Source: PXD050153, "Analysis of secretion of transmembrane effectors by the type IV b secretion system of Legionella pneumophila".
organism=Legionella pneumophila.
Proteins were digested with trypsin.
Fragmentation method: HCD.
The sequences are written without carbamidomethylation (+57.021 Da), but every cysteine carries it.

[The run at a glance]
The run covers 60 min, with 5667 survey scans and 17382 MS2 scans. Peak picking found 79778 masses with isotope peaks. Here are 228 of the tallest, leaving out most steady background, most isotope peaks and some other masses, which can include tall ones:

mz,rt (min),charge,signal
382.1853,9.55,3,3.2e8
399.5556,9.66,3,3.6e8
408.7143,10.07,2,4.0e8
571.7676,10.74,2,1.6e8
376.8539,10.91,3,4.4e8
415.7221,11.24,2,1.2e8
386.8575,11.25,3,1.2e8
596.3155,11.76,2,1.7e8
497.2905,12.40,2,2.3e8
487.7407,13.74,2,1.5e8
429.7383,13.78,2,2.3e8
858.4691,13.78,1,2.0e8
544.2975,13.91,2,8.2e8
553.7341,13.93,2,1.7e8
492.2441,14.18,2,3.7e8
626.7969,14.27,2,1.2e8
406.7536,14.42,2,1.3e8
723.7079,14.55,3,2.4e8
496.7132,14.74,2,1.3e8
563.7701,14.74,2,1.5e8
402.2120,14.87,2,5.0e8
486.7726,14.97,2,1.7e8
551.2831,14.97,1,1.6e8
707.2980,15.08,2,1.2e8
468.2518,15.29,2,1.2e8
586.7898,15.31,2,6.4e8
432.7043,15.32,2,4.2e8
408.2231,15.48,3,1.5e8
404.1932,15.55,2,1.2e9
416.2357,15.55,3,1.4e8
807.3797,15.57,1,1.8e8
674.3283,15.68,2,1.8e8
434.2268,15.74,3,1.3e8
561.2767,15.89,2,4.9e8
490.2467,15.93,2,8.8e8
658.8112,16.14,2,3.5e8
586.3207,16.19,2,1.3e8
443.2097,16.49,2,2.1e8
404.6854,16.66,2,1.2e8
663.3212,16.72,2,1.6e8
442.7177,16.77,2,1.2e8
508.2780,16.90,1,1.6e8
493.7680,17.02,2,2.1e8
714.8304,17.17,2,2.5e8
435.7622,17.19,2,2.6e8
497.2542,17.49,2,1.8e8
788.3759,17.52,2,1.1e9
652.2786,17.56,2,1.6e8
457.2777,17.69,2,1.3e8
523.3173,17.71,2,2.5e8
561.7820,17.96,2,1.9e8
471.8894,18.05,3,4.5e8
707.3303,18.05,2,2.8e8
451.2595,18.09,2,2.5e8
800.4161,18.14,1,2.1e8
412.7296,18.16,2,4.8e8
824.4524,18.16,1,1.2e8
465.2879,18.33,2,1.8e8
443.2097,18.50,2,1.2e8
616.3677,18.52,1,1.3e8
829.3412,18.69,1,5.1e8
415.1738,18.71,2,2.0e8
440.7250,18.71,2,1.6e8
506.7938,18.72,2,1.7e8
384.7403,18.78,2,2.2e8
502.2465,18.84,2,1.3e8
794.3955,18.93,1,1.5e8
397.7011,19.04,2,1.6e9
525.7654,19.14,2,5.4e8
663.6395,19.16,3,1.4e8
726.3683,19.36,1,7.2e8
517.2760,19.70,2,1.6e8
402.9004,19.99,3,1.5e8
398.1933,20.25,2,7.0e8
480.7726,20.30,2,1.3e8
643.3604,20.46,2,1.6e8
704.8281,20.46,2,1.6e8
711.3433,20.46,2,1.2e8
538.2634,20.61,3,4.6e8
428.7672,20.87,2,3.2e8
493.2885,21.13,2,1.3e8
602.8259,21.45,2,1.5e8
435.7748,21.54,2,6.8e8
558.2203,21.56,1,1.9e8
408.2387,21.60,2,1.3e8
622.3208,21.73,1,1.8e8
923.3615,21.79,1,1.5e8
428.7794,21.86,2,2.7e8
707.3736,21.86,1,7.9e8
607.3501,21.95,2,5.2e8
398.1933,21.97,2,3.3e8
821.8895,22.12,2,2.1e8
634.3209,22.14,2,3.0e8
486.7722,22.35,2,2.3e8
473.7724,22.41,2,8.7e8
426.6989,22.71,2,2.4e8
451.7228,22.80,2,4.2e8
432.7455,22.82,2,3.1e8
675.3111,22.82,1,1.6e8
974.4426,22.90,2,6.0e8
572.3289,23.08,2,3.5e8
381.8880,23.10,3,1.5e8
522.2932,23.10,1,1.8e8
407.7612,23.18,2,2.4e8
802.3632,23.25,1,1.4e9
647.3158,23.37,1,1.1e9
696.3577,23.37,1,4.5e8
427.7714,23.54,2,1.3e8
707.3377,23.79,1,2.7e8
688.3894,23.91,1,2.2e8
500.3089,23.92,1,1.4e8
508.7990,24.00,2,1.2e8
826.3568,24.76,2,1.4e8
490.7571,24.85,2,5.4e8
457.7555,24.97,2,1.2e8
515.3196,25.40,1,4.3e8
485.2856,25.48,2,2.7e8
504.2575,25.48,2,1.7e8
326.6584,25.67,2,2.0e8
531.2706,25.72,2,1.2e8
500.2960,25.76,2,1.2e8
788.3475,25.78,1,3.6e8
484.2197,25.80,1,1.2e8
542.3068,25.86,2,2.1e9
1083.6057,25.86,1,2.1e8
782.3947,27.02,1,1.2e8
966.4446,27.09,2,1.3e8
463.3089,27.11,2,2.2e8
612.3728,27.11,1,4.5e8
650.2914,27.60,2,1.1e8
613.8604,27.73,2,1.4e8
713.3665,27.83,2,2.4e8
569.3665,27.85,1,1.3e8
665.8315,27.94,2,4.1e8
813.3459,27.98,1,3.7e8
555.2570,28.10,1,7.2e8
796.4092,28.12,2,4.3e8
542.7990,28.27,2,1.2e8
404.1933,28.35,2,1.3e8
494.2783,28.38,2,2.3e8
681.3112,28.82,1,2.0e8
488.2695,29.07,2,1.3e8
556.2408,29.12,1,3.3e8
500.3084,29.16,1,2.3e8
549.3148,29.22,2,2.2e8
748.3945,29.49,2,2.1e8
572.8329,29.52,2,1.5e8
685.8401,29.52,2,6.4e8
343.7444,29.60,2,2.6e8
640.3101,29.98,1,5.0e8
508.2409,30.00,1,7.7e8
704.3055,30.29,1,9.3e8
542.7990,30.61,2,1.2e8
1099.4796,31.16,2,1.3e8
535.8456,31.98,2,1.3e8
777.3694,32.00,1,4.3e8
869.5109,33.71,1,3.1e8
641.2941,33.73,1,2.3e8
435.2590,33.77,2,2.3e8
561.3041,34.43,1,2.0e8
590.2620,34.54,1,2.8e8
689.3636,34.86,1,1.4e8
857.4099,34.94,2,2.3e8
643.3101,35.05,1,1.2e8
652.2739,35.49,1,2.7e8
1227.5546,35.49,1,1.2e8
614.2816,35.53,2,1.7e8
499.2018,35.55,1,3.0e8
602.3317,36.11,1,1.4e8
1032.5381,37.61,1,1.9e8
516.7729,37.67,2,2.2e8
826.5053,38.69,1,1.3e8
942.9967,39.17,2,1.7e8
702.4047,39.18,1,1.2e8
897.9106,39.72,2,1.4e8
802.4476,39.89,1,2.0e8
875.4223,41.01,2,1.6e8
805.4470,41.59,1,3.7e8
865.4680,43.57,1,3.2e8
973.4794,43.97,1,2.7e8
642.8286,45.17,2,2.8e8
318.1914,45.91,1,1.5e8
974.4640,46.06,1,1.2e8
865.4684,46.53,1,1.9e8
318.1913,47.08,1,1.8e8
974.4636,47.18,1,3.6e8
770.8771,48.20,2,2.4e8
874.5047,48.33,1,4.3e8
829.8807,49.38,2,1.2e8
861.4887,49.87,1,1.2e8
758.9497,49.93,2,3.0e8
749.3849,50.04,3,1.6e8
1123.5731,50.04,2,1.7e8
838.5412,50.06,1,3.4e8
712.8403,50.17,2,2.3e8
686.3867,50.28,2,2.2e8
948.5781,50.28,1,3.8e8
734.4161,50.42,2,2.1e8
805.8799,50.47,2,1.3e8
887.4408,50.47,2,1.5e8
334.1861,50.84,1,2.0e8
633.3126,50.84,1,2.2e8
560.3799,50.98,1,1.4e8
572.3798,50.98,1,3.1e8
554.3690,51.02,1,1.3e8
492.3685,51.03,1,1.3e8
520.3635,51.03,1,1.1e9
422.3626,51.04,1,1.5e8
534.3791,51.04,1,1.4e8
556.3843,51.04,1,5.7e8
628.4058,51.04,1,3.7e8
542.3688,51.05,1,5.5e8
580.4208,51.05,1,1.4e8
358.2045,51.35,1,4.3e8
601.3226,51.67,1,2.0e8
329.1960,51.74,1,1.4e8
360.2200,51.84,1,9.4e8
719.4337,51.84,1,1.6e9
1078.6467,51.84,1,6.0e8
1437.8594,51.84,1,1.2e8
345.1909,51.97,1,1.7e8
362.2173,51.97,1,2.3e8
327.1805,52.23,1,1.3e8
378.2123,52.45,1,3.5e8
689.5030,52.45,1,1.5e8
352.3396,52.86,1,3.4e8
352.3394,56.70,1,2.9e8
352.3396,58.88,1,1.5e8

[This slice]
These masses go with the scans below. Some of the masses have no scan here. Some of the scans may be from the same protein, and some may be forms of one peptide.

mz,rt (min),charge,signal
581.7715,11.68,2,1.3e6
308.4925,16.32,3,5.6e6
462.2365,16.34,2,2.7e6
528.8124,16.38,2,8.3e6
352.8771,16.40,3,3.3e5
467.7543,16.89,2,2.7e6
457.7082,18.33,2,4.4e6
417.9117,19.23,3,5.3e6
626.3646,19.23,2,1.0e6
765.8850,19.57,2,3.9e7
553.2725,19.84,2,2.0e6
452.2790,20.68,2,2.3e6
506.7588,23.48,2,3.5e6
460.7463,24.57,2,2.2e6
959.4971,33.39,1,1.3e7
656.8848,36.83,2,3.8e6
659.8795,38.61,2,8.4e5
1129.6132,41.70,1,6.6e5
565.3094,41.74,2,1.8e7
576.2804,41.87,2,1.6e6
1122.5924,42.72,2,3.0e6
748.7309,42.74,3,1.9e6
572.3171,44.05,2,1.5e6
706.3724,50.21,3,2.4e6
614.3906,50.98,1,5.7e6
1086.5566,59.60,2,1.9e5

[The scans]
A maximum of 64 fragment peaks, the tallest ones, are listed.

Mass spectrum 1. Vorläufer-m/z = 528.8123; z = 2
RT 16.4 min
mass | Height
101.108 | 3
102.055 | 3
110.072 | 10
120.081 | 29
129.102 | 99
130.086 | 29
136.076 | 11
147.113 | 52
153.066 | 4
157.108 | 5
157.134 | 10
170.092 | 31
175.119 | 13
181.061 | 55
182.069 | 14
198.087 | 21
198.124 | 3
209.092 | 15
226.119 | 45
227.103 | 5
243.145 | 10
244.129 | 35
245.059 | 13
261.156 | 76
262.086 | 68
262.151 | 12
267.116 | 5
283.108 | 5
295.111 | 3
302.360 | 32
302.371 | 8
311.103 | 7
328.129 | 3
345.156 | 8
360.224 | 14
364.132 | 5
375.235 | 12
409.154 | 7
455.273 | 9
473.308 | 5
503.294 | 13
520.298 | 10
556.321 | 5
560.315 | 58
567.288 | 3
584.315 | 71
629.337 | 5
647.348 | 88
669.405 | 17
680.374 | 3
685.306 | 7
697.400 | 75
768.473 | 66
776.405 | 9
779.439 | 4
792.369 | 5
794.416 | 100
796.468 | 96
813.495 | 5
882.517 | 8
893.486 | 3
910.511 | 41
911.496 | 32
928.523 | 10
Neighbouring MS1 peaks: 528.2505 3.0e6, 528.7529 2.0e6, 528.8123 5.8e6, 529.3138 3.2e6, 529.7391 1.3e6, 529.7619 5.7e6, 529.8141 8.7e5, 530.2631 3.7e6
Call: RGLQELVNK (99%)
Annotated peaks: 101.11 Imm-K; 102.06 Imm-E; 129.10 y1-H2O; 130.09 y1-NH3; 147.11 y1; 243.15 y2-H2O; 244.13 y2-NH3; 261.16 y2; 360.22 y3; 455.27 b4; 473.31 y4; 520.30 prec-NH3 2+; 556.32 a5; 567.29 b5-NH3; 584.32 b5; 669.41 a6; 680.37 b6-NH3; 697.40 b6; 768.47 a7; 779.44 b7-NH3; 796.47 b7; 882.52 a8; 893.49 b8-NH3; 910.51 b8

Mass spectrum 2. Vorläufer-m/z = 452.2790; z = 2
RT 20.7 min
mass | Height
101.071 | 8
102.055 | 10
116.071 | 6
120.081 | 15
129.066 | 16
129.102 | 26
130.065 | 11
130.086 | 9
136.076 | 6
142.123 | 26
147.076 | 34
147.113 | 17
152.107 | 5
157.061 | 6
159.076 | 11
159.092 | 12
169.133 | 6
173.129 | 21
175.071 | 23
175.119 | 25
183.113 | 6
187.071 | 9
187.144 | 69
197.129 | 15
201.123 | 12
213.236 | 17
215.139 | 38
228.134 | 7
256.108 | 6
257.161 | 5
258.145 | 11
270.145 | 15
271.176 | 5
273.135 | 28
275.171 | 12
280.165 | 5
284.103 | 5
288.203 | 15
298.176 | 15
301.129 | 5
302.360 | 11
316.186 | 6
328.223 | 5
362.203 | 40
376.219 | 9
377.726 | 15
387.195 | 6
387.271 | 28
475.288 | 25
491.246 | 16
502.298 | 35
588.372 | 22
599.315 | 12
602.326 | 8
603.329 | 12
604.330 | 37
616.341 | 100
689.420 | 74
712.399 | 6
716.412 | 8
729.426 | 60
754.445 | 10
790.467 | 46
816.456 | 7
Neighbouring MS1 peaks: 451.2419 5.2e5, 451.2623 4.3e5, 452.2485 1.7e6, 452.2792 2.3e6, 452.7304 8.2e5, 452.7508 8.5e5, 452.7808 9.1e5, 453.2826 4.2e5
Call: ITTLLSQK (99%)
Annotated peaks: 101.07 Imm-Q; 129.10 y1-H2O; 130.09 y1-NH3; 147.11 y1; 187.14 a2; 197.13 b2-H2O; 215.14 b2; 257.16 y2-H2O; 258.15 y2-NH3; 275.17 y2; 298.18 b3-H2O; 316.19 b3; 328.22 int(TLL); 362.20 y3; 475.29 y4; 588.37 y5; 689.42 y6; 790.47 y7

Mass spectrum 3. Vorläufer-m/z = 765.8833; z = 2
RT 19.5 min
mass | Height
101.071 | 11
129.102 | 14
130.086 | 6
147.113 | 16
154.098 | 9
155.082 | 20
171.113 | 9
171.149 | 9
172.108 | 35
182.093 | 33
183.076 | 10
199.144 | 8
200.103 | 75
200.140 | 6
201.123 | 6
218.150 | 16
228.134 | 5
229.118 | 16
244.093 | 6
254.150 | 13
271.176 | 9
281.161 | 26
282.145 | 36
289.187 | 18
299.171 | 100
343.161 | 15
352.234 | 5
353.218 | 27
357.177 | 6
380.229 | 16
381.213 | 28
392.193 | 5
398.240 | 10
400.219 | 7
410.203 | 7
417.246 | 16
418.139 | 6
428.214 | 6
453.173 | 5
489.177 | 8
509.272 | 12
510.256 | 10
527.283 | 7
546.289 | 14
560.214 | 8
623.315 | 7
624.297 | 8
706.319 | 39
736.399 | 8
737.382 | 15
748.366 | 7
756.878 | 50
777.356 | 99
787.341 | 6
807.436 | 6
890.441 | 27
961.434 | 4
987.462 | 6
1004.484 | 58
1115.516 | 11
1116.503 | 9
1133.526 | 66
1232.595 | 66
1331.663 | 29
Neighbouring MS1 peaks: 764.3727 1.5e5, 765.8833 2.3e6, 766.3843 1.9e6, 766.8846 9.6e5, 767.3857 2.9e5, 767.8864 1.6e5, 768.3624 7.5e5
Call: QAVVENIACEQAAK (99%)
Annotated peaks: 101.07 a1; 129.10 y1-H2O; 130.09 y1-NH3; 147.11 y1; 171.11 int(AV); 171.15 int(VV-CO); 172.11 a2; 182.09 b2-H2O; 183.08 b2-NH3; 199.14 int(VV); 200.10 b2; 200.14 y2-H2O; 201.12 y2-NH3; 218.15 y2; 228.13 int(NI); 229.12 int(VE); 244.09 int(EN); 271.18 a3; 281.16 b3-H2O; 282.15 b3-NH3; 289.19 y3; 299.17 b3; 343.16 int(VEN); 357.18 int(ENI); 380.23 b4-H2O; 381.21 b4-NH3; 398.24 b4; 400.22 y4-NH3; 417.25 y4; 418.14 int(CEQ); 428.21 int(ENIA); 489.18 int(ACEQ); 509.27 b5-H2O; 510.26 b5-NH3; 527.28 b5; 546.29 y5; 623.32 b6-H2O; 624.30 b6-NH3; 706.32 y6; 736.40 b7-H2O; 737.38 b7-NH3; 756.88 prec-H2O 2+; 777.36 y7; 807.44 b8-H2O; 890.44 y8; 987.46 y9-NH3; 1004.48 y9; 1115.52 y10-H2O; 1116.50 y10-NH3; 1133.53 y10; 1232.60 y11; 1331.66 y12

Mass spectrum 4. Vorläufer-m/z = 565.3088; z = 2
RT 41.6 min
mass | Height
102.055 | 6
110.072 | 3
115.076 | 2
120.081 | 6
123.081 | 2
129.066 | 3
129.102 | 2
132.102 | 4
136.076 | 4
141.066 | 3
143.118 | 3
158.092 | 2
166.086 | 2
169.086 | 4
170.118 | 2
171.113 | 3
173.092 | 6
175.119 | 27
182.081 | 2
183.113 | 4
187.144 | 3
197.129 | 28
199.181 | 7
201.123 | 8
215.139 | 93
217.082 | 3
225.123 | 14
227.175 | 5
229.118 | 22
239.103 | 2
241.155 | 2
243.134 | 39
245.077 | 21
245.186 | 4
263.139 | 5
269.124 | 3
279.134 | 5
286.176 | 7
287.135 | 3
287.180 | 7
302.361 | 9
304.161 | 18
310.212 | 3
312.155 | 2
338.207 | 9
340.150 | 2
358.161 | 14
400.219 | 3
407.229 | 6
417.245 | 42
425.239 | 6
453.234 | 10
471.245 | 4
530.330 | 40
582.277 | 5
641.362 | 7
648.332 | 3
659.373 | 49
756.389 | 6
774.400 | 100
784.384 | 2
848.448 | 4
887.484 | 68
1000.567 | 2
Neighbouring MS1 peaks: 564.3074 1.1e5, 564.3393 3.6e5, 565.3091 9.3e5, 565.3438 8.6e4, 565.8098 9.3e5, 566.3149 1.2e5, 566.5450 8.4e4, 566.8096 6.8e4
Call: ELLDEILER (99%)
Annotated peaks: 102.06 a1; 158.09 y1-NH3; 175.12 y1; 199.18 int(LL-CO); 201.12 int(LD-CO); 215.14 a2; 217.08 int(DE-CO); 225.12 b2-H2O; 227.18 int(LL); 229.12 int(LD); 243.13 b2; 245.08 int(DE); 287.14 y2-NH3; 304.16 y2; 338.21 b3-H2O; 340.15 int(LDE-H2O); 358.16 int(LDE); 400.22 y3-NH3; 417.25 y3; 453.23 b4-H2O; 471.25 b4; 530.33 y4; 582.28 b5-H2O; 641.36 y5-H2O; 659.37 y5; 756.39 y6-H2O; 774.40 y6; 887.48 y7; 1000.57 y8

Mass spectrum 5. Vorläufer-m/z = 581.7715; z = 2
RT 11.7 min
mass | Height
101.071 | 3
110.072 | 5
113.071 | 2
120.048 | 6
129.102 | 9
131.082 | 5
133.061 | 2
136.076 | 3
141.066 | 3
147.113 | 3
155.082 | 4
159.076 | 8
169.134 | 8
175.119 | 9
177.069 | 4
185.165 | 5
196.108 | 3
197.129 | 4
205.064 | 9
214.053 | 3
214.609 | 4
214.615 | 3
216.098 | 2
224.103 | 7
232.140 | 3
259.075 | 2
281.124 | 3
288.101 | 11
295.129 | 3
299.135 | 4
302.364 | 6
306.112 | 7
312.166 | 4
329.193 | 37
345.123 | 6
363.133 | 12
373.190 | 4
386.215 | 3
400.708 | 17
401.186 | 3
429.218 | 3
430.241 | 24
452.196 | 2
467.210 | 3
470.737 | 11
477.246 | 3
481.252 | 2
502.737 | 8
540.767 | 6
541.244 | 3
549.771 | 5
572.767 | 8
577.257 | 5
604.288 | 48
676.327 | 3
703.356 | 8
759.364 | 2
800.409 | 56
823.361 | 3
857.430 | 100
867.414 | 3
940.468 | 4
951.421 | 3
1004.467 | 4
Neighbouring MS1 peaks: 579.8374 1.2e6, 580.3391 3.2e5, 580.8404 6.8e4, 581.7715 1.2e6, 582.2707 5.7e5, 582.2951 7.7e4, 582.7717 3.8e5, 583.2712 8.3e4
Call: no reliable match

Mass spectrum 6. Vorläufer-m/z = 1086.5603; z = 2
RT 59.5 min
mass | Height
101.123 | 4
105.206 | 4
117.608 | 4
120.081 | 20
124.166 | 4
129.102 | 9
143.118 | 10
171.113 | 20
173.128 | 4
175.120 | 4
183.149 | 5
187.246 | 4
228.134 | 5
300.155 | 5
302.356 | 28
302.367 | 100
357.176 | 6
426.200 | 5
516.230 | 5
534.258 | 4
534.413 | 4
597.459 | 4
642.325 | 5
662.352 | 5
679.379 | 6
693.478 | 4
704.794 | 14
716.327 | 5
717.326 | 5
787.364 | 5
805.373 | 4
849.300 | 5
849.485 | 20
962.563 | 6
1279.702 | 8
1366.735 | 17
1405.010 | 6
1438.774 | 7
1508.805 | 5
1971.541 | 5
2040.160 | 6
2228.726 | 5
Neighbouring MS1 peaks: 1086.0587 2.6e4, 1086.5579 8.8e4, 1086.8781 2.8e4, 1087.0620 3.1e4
Call: no peptide assigned

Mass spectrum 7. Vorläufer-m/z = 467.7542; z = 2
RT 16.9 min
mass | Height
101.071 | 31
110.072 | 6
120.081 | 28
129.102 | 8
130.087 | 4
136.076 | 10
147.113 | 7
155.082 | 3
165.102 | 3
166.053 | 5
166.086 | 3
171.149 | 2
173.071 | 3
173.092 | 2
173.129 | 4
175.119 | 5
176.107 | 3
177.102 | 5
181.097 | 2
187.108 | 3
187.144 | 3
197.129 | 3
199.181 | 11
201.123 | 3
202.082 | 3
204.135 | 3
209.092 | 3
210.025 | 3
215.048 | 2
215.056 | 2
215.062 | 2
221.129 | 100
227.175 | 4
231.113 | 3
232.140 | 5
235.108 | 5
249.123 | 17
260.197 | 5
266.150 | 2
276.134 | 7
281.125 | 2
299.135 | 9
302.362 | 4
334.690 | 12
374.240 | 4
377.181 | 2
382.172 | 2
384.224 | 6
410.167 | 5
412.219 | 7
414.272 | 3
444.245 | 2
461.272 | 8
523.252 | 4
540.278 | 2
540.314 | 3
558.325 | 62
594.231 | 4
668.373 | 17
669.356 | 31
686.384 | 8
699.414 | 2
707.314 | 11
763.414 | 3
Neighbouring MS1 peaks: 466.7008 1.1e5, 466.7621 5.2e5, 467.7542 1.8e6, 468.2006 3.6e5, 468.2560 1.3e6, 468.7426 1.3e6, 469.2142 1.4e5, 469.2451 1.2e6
Call: TFQPSNLK (99%)
Annotated peaks: 101.07 Imm-Q; 120.08 Imm-F; 129.10 y1-H2O; 130.09 y1-NH3; 147.11 y1; 202.08 int(SN); 221.13 a2; 231.11 b2-H2O; 249.12 b2; 260.20 y2; 276.13 int(FQ); 281.13 int(PSN-H2O); 299.14 int(PSN); 334.69 y6-H2O 2+; 374.24 y3; 377.18 b3; 412.22 int(PSNL); 444.25 y4-NH3; 461.27 y4; 540.31 y5-H2O; 558.33 y5; 668.37 y6-H2O; 669.36 y6-NH3; 686.38 y6

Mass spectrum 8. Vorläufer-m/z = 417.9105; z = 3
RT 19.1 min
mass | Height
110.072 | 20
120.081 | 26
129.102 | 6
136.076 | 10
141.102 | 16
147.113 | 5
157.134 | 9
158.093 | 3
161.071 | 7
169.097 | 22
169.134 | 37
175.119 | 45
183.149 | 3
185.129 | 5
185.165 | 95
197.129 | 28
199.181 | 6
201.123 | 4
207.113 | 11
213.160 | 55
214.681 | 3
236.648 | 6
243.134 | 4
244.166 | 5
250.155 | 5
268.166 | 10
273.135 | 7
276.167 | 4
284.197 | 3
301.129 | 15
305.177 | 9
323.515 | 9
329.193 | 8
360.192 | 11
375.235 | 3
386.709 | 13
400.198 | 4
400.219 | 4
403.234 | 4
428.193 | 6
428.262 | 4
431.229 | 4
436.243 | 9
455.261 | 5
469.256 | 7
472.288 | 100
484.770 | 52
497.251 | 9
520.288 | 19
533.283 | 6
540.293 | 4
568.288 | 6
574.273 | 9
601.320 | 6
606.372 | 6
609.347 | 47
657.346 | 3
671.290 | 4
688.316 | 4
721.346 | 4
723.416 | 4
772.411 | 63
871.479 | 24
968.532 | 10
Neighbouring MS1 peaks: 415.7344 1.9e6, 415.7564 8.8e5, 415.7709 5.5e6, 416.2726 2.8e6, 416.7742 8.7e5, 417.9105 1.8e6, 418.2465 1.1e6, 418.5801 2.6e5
Call: VLAPVYHPVTR (99%)
Annotated peaks: 110.07 Imm-H; 136.08 Imm-Y; 141.10 int(AP-CO); 157.13 int(LA-CO); 158.09 y1-NH3; 169.10 int(AP); 169.13 int(PV-CO); 175.12 y1; 185.13 int(LA); 185.17 a2; 197.13 int(PV); 201.12 int(VT); 213.16 b2; 236.65 y4 2+; 268.17 int(APV); 273.14 int(YH-CO); 276.17 y2; 284.20 b3; 301.13 int(YH); 305.18 y5 2+; 323.52 y8 3+; 360.19 int(PVY); 375.24 y3; 386.71 y6 2+; 400.20 int(VYH); 431.23 int(APVY); 436.24 y7 2+; 455.26 y4-NH3; 472.29 y4; 484.77 y8 2+; 497.25 int(PVYH); 520.29 y9 2+; 609.35 y5; 772.41 y6; 871.48 y7; 968.53 y8

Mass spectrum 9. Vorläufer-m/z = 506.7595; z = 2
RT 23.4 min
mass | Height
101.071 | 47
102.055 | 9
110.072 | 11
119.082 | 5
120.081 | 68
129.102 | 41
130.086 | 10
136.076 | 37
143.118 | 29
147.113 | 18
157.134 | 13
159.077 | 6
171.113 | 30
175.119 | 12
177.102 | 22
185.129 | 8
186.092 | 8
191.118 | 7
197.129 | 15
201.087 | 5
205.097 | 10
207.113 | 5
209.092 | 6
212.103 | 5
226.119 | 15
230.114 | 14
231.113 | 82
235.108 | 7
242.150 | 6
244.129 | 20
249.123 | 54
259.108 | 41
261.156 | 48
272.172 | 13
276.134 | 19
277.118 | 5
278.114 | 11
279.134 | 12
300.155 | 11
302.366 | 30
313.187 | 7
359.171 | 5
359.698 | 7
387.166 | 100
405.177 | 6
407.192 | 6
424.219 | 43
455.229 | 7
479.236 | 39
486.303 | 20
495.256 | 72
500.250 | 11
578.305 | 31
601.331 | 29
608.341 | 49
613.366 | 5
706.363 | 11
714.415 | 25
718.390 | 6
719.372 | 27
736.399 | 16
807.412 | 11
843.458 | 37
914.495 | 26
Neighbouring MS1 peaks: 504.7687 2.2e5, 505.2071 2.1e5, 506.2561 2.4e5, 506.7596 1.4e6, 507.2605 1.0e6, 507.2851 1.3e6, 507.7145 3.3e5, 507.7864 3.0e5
Call: EFQLAYNK (99%)
Annotated peaks: 101.07 Imm-Q; 102.06 a1; 120.08 Imm-F; 129.10 y1-H2O; 130.09 y1-NH3; 136.08 Imm-Y; 147.11 y1; 157.13 int(LA-CO); 185.13 int(LA); 207.11 int(AY-CO); 235.11 int(AY); 242.15 int(QL); 244.13 y2-NH3; 249.12 a2; 259.11 b2-H2O; 261.16 y2; 276.13 int(FQ); 277.12 b2; 278.11 int(YN); 313.19 int(QLA); 387.17 b3-H2O; 405.18 b3; 407.19 y3-NH3; 424.22 y3; 495.26 y4; 500.25 b4-H2O; 608.34 y5; 719.37 y6-NH3; 736.40 y6

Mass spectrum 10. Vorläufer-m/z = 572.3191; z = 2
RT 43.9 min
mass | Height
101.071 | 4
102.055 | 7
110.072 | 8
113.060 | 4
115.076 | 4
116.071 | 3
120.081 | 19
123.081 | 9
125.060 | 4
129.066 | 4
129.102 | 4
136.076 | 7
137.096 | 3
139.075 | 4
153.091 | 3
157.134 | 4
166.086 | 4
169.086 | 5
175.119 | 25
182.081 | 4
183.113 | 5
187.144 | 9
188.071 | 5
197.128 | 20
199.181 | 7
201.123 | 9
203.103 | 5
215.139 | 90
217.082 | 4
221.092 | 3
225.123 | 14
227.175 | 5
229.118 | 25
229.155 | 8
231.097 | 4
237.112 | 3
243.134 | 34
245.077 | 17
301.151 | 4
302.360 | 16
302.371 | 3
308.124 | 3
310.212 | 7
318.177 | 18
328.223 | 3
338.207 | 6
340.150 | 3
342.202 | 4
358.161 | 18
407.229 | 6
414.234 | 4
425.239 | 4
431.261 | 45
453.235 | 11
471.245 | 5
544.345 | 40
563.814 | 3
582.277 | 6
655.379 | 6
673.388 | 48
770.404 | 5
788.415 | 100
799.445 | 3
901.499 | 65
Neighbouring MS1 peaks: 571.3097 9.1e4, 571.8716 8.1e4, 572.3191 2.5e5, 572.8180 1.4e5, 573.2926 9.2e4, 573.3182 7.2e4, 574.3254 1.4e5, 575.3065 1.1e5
Against scan 4, the neutral mass is about 14.02 Da heavier. Shared peaks include that scan's b2, b4 and y1. Moved by the same mass: that scan's y2 to 318.18, y3 to 431.26, y4 to 544.35, y5 to 673.39, y6 to 788.42.
Call: ELLDEILE(+14.02)R (90%)
Annotated peaks: 102.06 a1; 175.12 y1; 199.18 int(LL-CO); 201.12 int(LD-CO); 215.14 a2; 217.08 int(DE-CO); 225.12 b2-H2O; 227.18 int(LL); 229.12 int(LD); 243.13 b2; 245.08 int(DE); 301.15 y2-NH3; 318.18 y2; 328.22 a3; 338.21 b3-H2O; 340.15 int(LDE-H2O); 342.20 int(LLD); 358.16 int(LDE); 414.23 y3-NH3; 431.26 y3; 453.24 b4-H2O; 471.25 b4; 544.35 y4; 582.28 b5-H2O; 655.38 y5-H2O; 673.39 y5; 770.40 y6-H2O; 788.42 y6; 901.50 y7

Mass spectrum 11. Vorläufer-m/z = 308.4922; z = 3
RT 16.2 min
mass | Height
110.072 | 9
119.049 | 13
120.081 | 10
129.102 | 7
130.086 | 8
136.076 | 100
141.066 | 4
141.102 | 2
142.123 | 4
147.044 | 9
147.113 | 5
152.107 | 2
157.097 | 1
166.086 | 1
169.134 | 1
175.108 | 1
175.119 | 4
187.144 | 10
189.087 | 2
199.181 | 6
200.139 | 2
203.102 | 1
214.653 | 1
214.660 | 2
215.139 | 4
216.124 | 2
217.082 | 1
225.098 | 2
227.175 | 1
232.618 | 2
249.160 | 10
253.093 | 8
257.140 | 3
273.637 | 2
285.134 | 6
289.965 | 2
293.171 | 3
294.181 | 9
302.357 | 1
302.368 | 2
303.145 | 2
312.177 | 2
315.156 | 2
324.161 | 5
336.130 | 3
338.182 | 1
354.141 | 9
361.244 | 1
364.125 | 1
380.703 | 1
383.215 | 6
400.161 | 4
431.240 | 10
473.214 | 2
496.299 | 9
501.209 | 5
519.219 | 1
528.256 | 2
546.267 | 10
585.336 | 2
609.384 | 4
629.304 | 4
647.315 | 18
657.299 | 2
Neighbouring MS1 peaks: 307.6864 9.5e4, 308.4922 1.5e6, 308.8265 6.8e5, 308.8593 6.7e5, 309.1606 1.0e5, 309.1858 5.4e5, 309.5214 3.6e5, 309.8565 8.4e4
Call: YLTDHFK (99%)
Annotated peaks: 110.07 Imm-H; 120.08 Imm-F; 129.10 y1-H2O; 130.09 y1-NH3; 136.08 Imm-Y; 147.11 y1; 187.14 int(LT-CO); 189.09 int(TD-CO); 215.14 int(LT); 216.12 y3 2+; 217.08 int(TD); 225.10 int(DH-CO); 249.16 a2; 253.09 int(DH); 257.14 int(HF-CO); 273.64 y4 2+; 285.13 int(HF); 294.18 y2; 315.16 y5-H2O 2+; 324.16 y5 2+; 336.13 int(TDH-H2O); 354.14 int(TDH); 380.70 y6 2+; 400.16 int(DHF); 431.24 y3; 501.21 int(TDHF); 528.26 y4-H2O; 546.27 y4; 629.30 y5-H2O; 647.32 y5

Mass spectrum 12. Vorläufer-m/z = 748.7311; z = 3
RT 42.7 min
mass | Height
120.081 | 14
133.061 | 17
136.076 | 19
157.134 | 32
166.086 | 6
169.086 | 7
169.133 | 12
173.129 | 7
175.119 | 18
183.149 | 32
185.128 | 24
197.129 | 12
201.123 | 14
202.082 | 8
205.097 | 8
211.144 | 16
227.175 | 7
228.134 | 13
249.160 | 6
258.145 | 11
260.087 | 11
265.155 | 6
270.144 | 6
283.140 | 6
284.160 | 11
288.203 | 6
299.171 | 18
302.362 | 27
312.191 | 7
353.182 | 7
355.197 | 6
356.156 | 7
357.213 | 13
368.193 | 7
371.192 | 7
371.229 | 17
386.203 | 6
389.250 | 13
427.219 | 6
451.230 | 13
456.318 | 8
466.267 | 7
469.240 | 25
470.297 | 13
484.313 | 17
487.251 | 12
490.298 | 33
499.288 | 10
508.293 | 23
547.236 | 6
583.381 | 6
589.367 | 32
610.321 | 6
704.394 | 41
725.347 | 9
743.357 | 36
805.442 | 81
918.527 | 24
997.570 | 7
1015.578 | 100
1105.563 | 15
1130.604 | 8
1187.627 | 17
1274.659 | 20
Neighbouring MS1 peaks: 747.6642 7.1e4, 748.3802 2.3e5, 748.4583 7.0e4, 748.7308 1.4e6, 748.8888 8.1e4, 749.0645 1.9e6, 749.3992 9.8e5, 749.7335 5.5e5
Call: ALNSTPVSSLSGDPLTDVTTLR (99%)
Annotated peaks: 157.13 a2; 169.13 int(PV-CO); 173.13 int(SL-CO); 175.12 y1; 183.15 int(PL-CO); 185.13 b2; 197.13 int(PV); 201.12 int(SL); 202.08 int(NS); 211.14 int(PL); 228.13 int(LN); 258.15 int(LSG); 260.09 int(SGD); 284.16 int(PVS); 288.20 y2; 299.17 b3; 312.19 int(PLT); 368.19 b4-H2O; 371.19 int(PVSS); 386.20 b4; 389.25 y3; 427.22 int(DPLT); 469.24 b5-H2O; 487.25 b5; 490.30 y4; 499.29 y9-H2O 2+; 508.29 y9 2+; 589.37 y5; 704.39 y6; 805.44 y7; 918.53 y8; 997.57 y9-H2O; 1015.58 y9; 1130.60 y10; 1187.63 y11; 1274.66 y12

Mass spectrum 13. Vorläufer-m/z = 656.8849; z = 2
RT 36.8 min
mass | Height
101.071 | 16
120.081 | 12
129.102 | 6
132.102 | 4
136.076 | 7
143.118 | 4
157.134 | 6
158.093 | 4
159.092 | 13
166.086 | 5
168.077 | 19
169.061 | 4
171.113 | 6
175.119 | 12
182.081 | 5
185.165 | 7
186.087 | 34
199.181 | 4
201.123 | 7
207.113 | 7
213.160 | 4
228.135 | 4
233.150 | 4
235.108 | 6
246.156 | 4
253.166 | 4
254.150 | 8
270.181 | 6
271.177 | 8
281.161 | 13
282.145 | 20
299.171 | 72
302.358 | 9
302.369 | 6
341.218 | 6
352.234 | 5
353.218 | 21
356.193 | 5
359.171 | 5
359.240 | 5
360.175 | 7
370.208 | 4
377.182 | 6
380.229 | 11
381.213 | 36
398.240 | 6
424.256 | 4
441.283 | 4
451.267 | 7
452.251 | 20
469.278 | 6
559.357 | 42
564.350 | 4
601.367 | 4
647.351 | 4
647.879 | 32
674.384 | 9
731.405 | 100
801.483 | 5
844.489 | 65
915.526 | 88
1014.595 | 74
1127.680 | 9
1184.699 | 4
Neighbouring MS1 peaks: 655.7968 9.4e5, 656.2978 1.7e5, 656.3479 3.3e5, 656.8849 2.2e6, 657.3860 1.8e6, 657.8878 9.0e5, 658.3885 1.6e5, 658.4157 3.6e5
Call: QGIVAIGDSIIAR (99%)
Annotated peaks: 101.07 a1; 143.12 int(GI-CO); 158.09 a2; 168.08 b2-H2O; 169.06 b2-NH3; 171.11 int(GI); 175.12 y1; 185.17 int(IV-CO); 186.09 b2; 201.12 int(SI); 213.16 int(IV); 246.16 y2; 270.18 int(GIV); 271.18 a3; 281.16 b3-H2O; 282.15 b3-NH3; 299.17 b3; 341.22 int(GIVA); 359.24 y3; 380.23 b4-H2O; 381.21 b4-NH3; 398.24 b4; 441.28 a5; 451.27 b5-H2O; 452.25 b5-NH3; 469.28 b5; 559.36 y5; 647.88 prec-H2O 2+; 674.38 y6; 731.41 y7; 844.49 y8; 915.53 y9; 1014.60 y10; 1127.68 y11; 1184.70 y12

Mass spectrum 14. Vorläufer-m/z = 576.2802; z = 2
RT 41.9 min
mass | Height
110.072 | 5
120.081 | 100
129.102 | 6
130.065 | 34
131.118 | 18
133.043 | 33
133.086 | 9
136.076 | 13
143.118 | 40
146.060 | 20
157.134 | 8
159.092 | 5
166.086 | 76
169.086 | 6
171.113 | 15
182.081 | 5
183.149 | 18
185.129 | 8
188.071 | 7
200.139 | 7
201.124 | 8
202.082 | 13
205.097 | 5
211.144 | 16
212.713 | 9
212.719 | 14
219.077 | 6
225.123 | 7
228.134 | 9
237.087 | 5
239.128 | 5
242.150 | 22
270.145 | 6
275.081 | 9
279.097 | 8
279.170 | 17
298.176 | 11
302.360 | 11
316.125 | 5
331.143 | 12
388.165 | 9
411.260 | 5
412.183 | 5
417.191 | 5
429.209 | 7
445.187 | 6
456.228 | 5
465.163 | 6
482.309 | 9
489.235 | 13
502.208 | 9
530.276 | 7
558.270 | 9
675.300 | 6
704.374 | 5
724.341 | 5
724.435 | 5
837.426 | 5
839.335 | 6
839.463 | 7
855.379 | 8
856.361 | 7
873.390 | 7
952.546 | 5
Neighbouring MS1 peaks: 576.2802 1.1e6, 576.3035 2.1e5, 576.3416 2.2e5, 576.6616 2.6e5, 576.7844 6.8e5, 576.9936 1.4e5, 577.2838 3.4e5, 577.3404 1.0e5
Call: GLCGGLNSNLF (99%)
Annotated peaks: 120.08 Imm-F; 133.04 Imm-C(cam); 143.12 a2; 166.09 y1; 171.11 b2; 228.13 int(GGL); 275.08 int(CGG); 279.17 y2; 316.13 int(NSN); 331.14 b3; 388.17 b4; 417.19 a5; 429.21 int(LNSN); 445.19 b5; 530.28 a6; 558.27 b6; 855.38 b9-H2O; 856.36 b9-NH3; 873.39 b9

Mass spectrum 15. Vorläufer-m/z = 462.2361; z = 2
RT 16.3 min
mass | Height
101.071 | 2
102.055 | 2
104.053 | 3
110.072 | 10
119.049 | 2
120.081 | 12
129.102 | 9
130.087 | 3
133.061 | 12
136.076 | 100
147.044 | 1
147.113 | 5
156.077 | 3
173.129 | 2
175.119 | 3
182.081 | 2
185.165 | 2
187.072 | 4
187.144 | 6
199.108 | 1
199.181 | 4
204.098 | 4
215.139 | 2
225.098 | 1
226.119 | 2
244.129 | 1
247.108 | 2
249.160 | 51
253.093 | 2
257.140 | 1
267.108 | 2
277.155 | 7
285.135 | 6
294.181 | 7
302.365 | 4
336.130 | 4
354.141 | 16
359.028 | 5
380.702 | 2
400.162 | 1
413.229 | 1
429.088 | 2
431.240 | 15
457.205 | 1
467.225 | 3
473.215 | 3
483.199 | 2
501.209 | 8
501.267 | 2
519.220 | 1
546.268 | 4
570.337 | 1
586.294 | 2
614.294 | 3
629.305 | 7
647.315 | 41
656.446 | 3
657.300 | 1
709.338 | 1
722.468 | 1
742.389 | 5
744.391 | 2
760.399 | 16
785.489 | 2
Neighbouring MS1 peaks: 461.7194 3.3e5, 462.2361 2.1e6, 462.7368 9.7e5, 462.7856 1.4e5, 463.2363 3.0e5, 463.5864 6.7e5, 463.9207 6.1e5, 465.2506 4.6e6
The same neutral mass as scan 11, in a different charge state and at about the same time. The peaks in common include scan 11's y1, y2, y3, y4, y5 and y6 2+.
Call: YLTDHFK (99%)
Annotated peaks: 110.07 Imm-H; 120.08 Imm-F; 129.10 y1-H2O; 130.09 y1-NH3; 136.08 Imm-Y; 147.11 y1; 187.14 int(LT-CO); 215.14 int(LT); 225.10 int(DH-CO); 249.16 a2; 253.09 int(DH); 257.14 int(HF-CO); 277.16 b2; 285.14 int(HF); 294.18 y2; 336.13 int(TDH-H2O); 354.14 int(TDH); 380.70 y6 2+; 400.16 int(DHF); 413.23 y3-H2O; 431.24 y3; 467.23 int(LTDH); 501.21 int(TDHF); 546.27 y4; 629.31 y5-H2O; 647.32 y5; 742.39 y6-H2O; 760.40 y6

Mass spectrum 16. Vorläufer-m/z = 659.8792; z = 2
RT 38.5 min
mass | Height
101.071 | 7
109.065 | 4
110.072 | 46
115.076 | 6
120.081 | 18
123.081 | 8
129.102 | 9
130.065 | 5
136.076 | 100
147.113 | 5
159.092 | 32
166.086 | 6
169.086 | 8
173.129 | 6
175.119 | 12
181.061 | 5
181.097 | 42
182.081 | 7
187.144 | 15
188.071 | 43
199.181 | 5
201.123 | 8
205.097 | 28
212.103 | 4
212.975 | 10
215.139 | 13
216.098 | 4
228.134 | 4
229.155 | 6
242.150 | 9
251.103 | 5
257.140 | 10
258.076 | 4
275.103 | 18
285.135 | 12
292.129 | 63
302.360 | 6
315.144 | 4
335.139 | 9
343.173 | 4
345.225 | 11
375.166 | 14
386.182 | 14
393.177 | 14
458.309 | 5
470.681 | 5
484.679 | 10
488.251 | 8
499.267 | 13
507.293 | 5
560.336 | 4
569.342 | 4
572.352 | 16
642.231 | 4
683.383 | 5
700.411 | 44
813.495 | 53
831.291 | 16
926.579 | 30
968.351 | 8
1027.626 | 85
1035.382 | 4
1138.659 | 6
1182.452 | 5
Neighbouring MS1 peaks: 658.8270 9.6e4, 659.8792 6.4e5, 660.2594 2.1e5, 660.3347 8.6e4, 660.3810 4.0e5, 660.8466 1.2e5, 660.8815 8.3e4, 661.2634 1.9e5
Call: YQTLIQNLGLR (99%)
Annotated peaks: 101.07 Imm-Q; 136.08 Imm-Y; 175.12 y1; 187.14 int(TL-CO); 215.14 int(TL); 228.13 int(NL); 242.15 int(IQ); 275.10 b2-NH3; 292.13 b2; 345.23 y3; 375.17 b3-H2O; 393.18 b3; 458.31 y4; 488.25 b4-H2O; 569.34 y10-H2O 2+; 572.35 y5; 683.38 y6-NH3; 700.41 y6; 813.50 y7; 926.58 y8; 1027.63 y9; 1138.66 y10-NH3

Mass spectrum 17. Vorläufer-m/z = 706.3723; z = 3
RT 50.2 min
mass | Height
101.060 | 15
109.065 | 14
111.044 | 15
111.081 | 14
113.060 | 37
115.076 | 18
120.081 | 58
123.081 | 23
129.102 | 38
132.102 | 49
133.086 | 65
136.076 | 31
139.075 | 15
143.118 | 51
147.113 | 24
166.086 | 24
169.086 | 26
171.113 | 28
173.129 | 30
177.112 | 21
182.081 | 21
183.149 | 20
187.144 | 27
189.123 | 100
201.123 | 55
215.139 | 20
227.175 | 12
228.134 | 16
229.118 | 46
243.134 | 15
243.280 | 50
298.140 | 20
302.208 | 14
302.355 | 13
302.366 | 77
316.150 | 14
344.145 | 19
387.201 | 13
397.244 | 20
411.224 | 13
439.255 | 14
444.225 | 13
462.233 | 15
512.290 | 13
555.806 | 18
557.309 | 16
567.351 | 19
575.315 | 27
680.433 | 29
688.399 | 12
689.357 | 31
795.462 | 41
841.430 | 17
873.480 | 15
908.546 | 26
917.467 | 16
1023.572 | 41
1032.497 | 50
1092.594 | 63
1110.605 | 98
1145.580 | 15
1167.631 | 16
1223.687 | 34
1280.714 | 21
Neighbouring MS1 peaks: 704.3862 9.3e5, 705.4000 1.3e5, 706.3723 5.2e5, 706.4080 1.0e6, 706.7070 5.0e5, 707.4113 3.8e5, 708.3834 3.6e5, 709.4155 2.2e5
Call: LTTEVLDSIIDDLNNNSIK (90%)
Annotated peaks: 129.10 y1-H2O; 147.11 y1; 187.14 a2; 215.14 b2; 557.31 y5-H2O; 575.32 y5; 689.36 y6; 841.43 b8-H2O; 917.47 y8; 1032.50 y9; 1145.58 y10

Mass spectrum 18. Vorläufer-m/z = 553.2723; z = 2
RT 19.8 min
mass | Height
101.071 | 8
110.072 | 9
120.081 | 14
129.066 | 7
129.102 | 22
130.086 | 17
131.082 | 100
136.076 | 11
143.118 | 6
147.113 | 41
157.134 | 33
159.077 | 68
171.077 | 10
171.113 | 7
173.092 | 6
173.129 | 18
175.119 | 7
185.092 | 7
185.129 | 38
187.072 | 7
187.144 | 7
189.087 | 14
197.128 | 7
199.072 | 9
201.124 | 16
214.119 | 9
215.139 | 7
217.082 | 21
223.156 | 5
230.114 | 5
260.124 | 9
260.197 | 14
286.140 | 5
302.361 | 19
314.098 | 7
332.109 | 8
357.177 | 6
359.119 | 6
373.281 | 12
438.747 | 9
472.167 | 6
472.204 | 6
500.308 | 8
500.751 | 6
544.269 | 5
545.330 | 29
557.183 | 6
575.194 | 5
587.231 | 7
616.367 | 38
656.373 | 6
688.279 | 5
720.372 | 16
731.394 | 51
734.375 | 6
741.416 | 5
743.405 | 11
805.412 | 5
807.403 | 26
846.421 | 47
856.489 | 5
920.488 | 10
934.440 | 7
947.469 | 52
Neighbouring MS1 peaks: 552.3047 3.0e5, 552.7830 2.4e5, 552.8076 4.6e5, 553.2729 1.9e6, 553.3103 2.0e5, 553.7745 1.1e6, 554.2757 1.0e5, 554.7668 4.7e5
Call: SATDN(+0.98)AGDLIK (99%)
Annotated peaks: 101.07 int(AG-CO); 129.07 int(AG); 129.10 y1-H2O; 130.09 y1-NH3; 131.08 a2; 147.11 y1; 159.08 b2; 173.09 int(AT); 187.07 int(N(+0.98)A); 189.09 int(TD-CO); 199.07 int(TD-H2O); 217.08 int(TD); 260.12 b3; 260.20 y2; 286.14 int(GDL); 314.10 int(TDN(+0.98)-H2O); 332.11 int(TDN(+0.98)); 357.18 int(AGDL); 359.12 int(DN(+0.98)AG); 373.28 y3; 472.17 b5-H2O; 500.75 y10-H2O 2+; 544.27 prec-H2O 2+; 545.33 y5; 616.37 y6; 731.39 y7; 846.42 y8; 947.47 y9

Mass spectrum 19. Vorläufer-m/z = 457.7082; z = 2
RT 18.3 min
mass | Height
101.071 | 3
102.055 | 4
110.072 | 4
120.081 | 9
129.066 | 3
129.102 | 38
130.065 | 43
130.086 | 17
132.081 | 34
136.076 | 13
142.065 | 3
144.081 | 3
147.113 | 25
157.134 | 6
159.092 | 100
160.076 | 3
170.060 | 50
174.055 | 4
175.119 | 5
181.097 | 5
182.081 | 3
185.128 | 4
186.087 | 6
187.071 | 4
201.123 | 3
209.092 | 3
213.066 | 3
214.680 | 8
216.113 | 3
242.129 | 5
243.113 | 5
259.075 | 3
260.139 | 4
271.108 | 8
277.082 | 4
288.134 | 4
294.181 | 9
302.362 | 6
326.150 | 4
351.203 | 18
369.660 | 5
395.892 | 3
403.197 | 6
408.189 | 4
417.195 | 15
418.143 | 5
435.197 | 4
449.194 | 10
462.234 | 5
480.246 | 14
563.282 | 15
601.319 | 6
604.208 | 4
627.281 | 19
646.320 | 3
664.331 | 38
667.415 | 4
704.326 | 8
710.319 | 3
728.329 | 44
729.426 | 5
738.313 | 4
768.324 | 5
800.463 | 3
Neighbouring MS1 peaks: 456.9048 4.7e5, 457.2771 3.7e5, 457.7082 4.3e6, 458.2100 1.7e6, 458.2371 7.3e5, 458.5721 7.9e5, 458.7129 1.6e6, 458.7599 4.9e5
Call: WTM(+15.99)EGFK (99%)
Annotated peaks: 102.06 Imm-E; 120.08 Imm-F; 129.10 y1-H2O; 130.09 y1-NH3; 147.11 y1; 159.09 Imm-W; 260.14 a2; 288.13 b2; 294.18 y2; 351.20 y3; 449.19 prec-NH3 2+; 462.23 y4-H2O; 480.25 y4; 563.28 y5-CH4SO; 627.28 y5; 664.33 y6-CH4SO; 710.32 y6-H2O; 728.33 y6

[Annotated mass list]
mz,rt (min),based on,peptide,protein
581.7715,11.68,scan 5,unknown,-
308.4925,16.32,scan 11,YLTDHFK,rpsO
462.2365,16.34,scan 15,YLTDHFK,rpsO
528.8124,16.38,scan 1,RGLQELVNK,rpsO
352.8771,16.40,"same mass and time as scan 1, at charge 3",RGLQELVNK,rpsO
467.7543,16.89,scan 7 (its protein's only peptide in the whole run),TFQPSNLK,rpmH (rests on one peptide)
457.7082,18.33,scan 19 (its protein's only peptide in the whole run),WTM(+15.99)EGFK,DUF1440 domain-containing protein (A0AAN5Q5X8) (rests on one peptide)
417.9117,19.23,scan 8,VLAPVYHPVTR,DUF1574 domain-containing protein (A0A2S6F1M0)
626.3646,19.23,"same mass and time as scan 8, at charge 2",VLAPVYHPVTR,DUF1574 domain-containing protein (A0A2S6F1M0)
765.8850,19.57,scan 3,QAVVENIACEQAAK,atpG
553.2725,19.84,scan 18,SATDN(+0.98)AGDLIK,atpG
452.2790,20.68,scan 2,ITTLLSQK,DUF1574 domain-containing protein (A0A2S6F1M0)
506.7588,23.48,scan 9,EFQLAYNK,atpG
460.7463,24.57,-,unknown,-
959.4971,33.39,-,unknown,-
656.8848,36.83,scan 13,QGIVAIGDSIIAR,DUF1574 domain-containing protein (A0A2S6F1M0)
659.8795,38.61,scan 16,YQTLIQNLGLR,rpsO
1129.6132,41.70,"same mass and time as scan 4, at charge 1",ELLDEILER,atpG
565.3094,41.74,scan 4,ELLDEILER,atpG
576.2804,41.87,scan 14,GLCGGLNSNLF,atpG
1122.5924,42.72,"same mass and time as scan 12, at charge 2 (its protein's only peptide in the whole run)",ALNSTPVSSLSGDPLTDVTTLR,DUF4845 domain-containing protein (A0A128XIA4) (rests on one peptide)
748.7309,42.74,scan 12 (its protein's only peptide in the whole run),ALNSTPVSSLSGDPLTDVTTLR,DUF4845 domain-containing protein (A0A128XIA4) (rests on one peptide)
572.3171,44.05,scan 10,ELLDEILE(+14.02)R,atpG
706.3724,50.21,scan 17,LTTEVLDSIIDDLNNNSIK,DUF1574 domain-containing protein (A0A2S6F1M0)
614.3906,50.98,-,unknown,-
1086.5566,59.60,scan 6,unknown,-

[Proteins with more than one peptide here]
- Scans 1, 11, 15 and 16: 3 peptides of Small ribosomal subunit protein uS15 (rpsO, Q5ZRV7). These scans cover residues 38-44, 54-62 and 78-88 of its 91 residues.
- Scans 2, 8, 13 and 17: 4 peptides of DUF1574 domain-containing protein (C3928_04640, A0A2S6F1M0). These scans cover residues 65-77, 264-282, 286-296 and 352-359 of its 388 residues.
- Scans 3, 4, 9, 10, 14 and 18: 5 peptides of ATP synthase gamma chain (atpG, Q5ZRA0). These scans cover residues 86-96, 215-223, 231-244 and 250-268 of its 288 residues.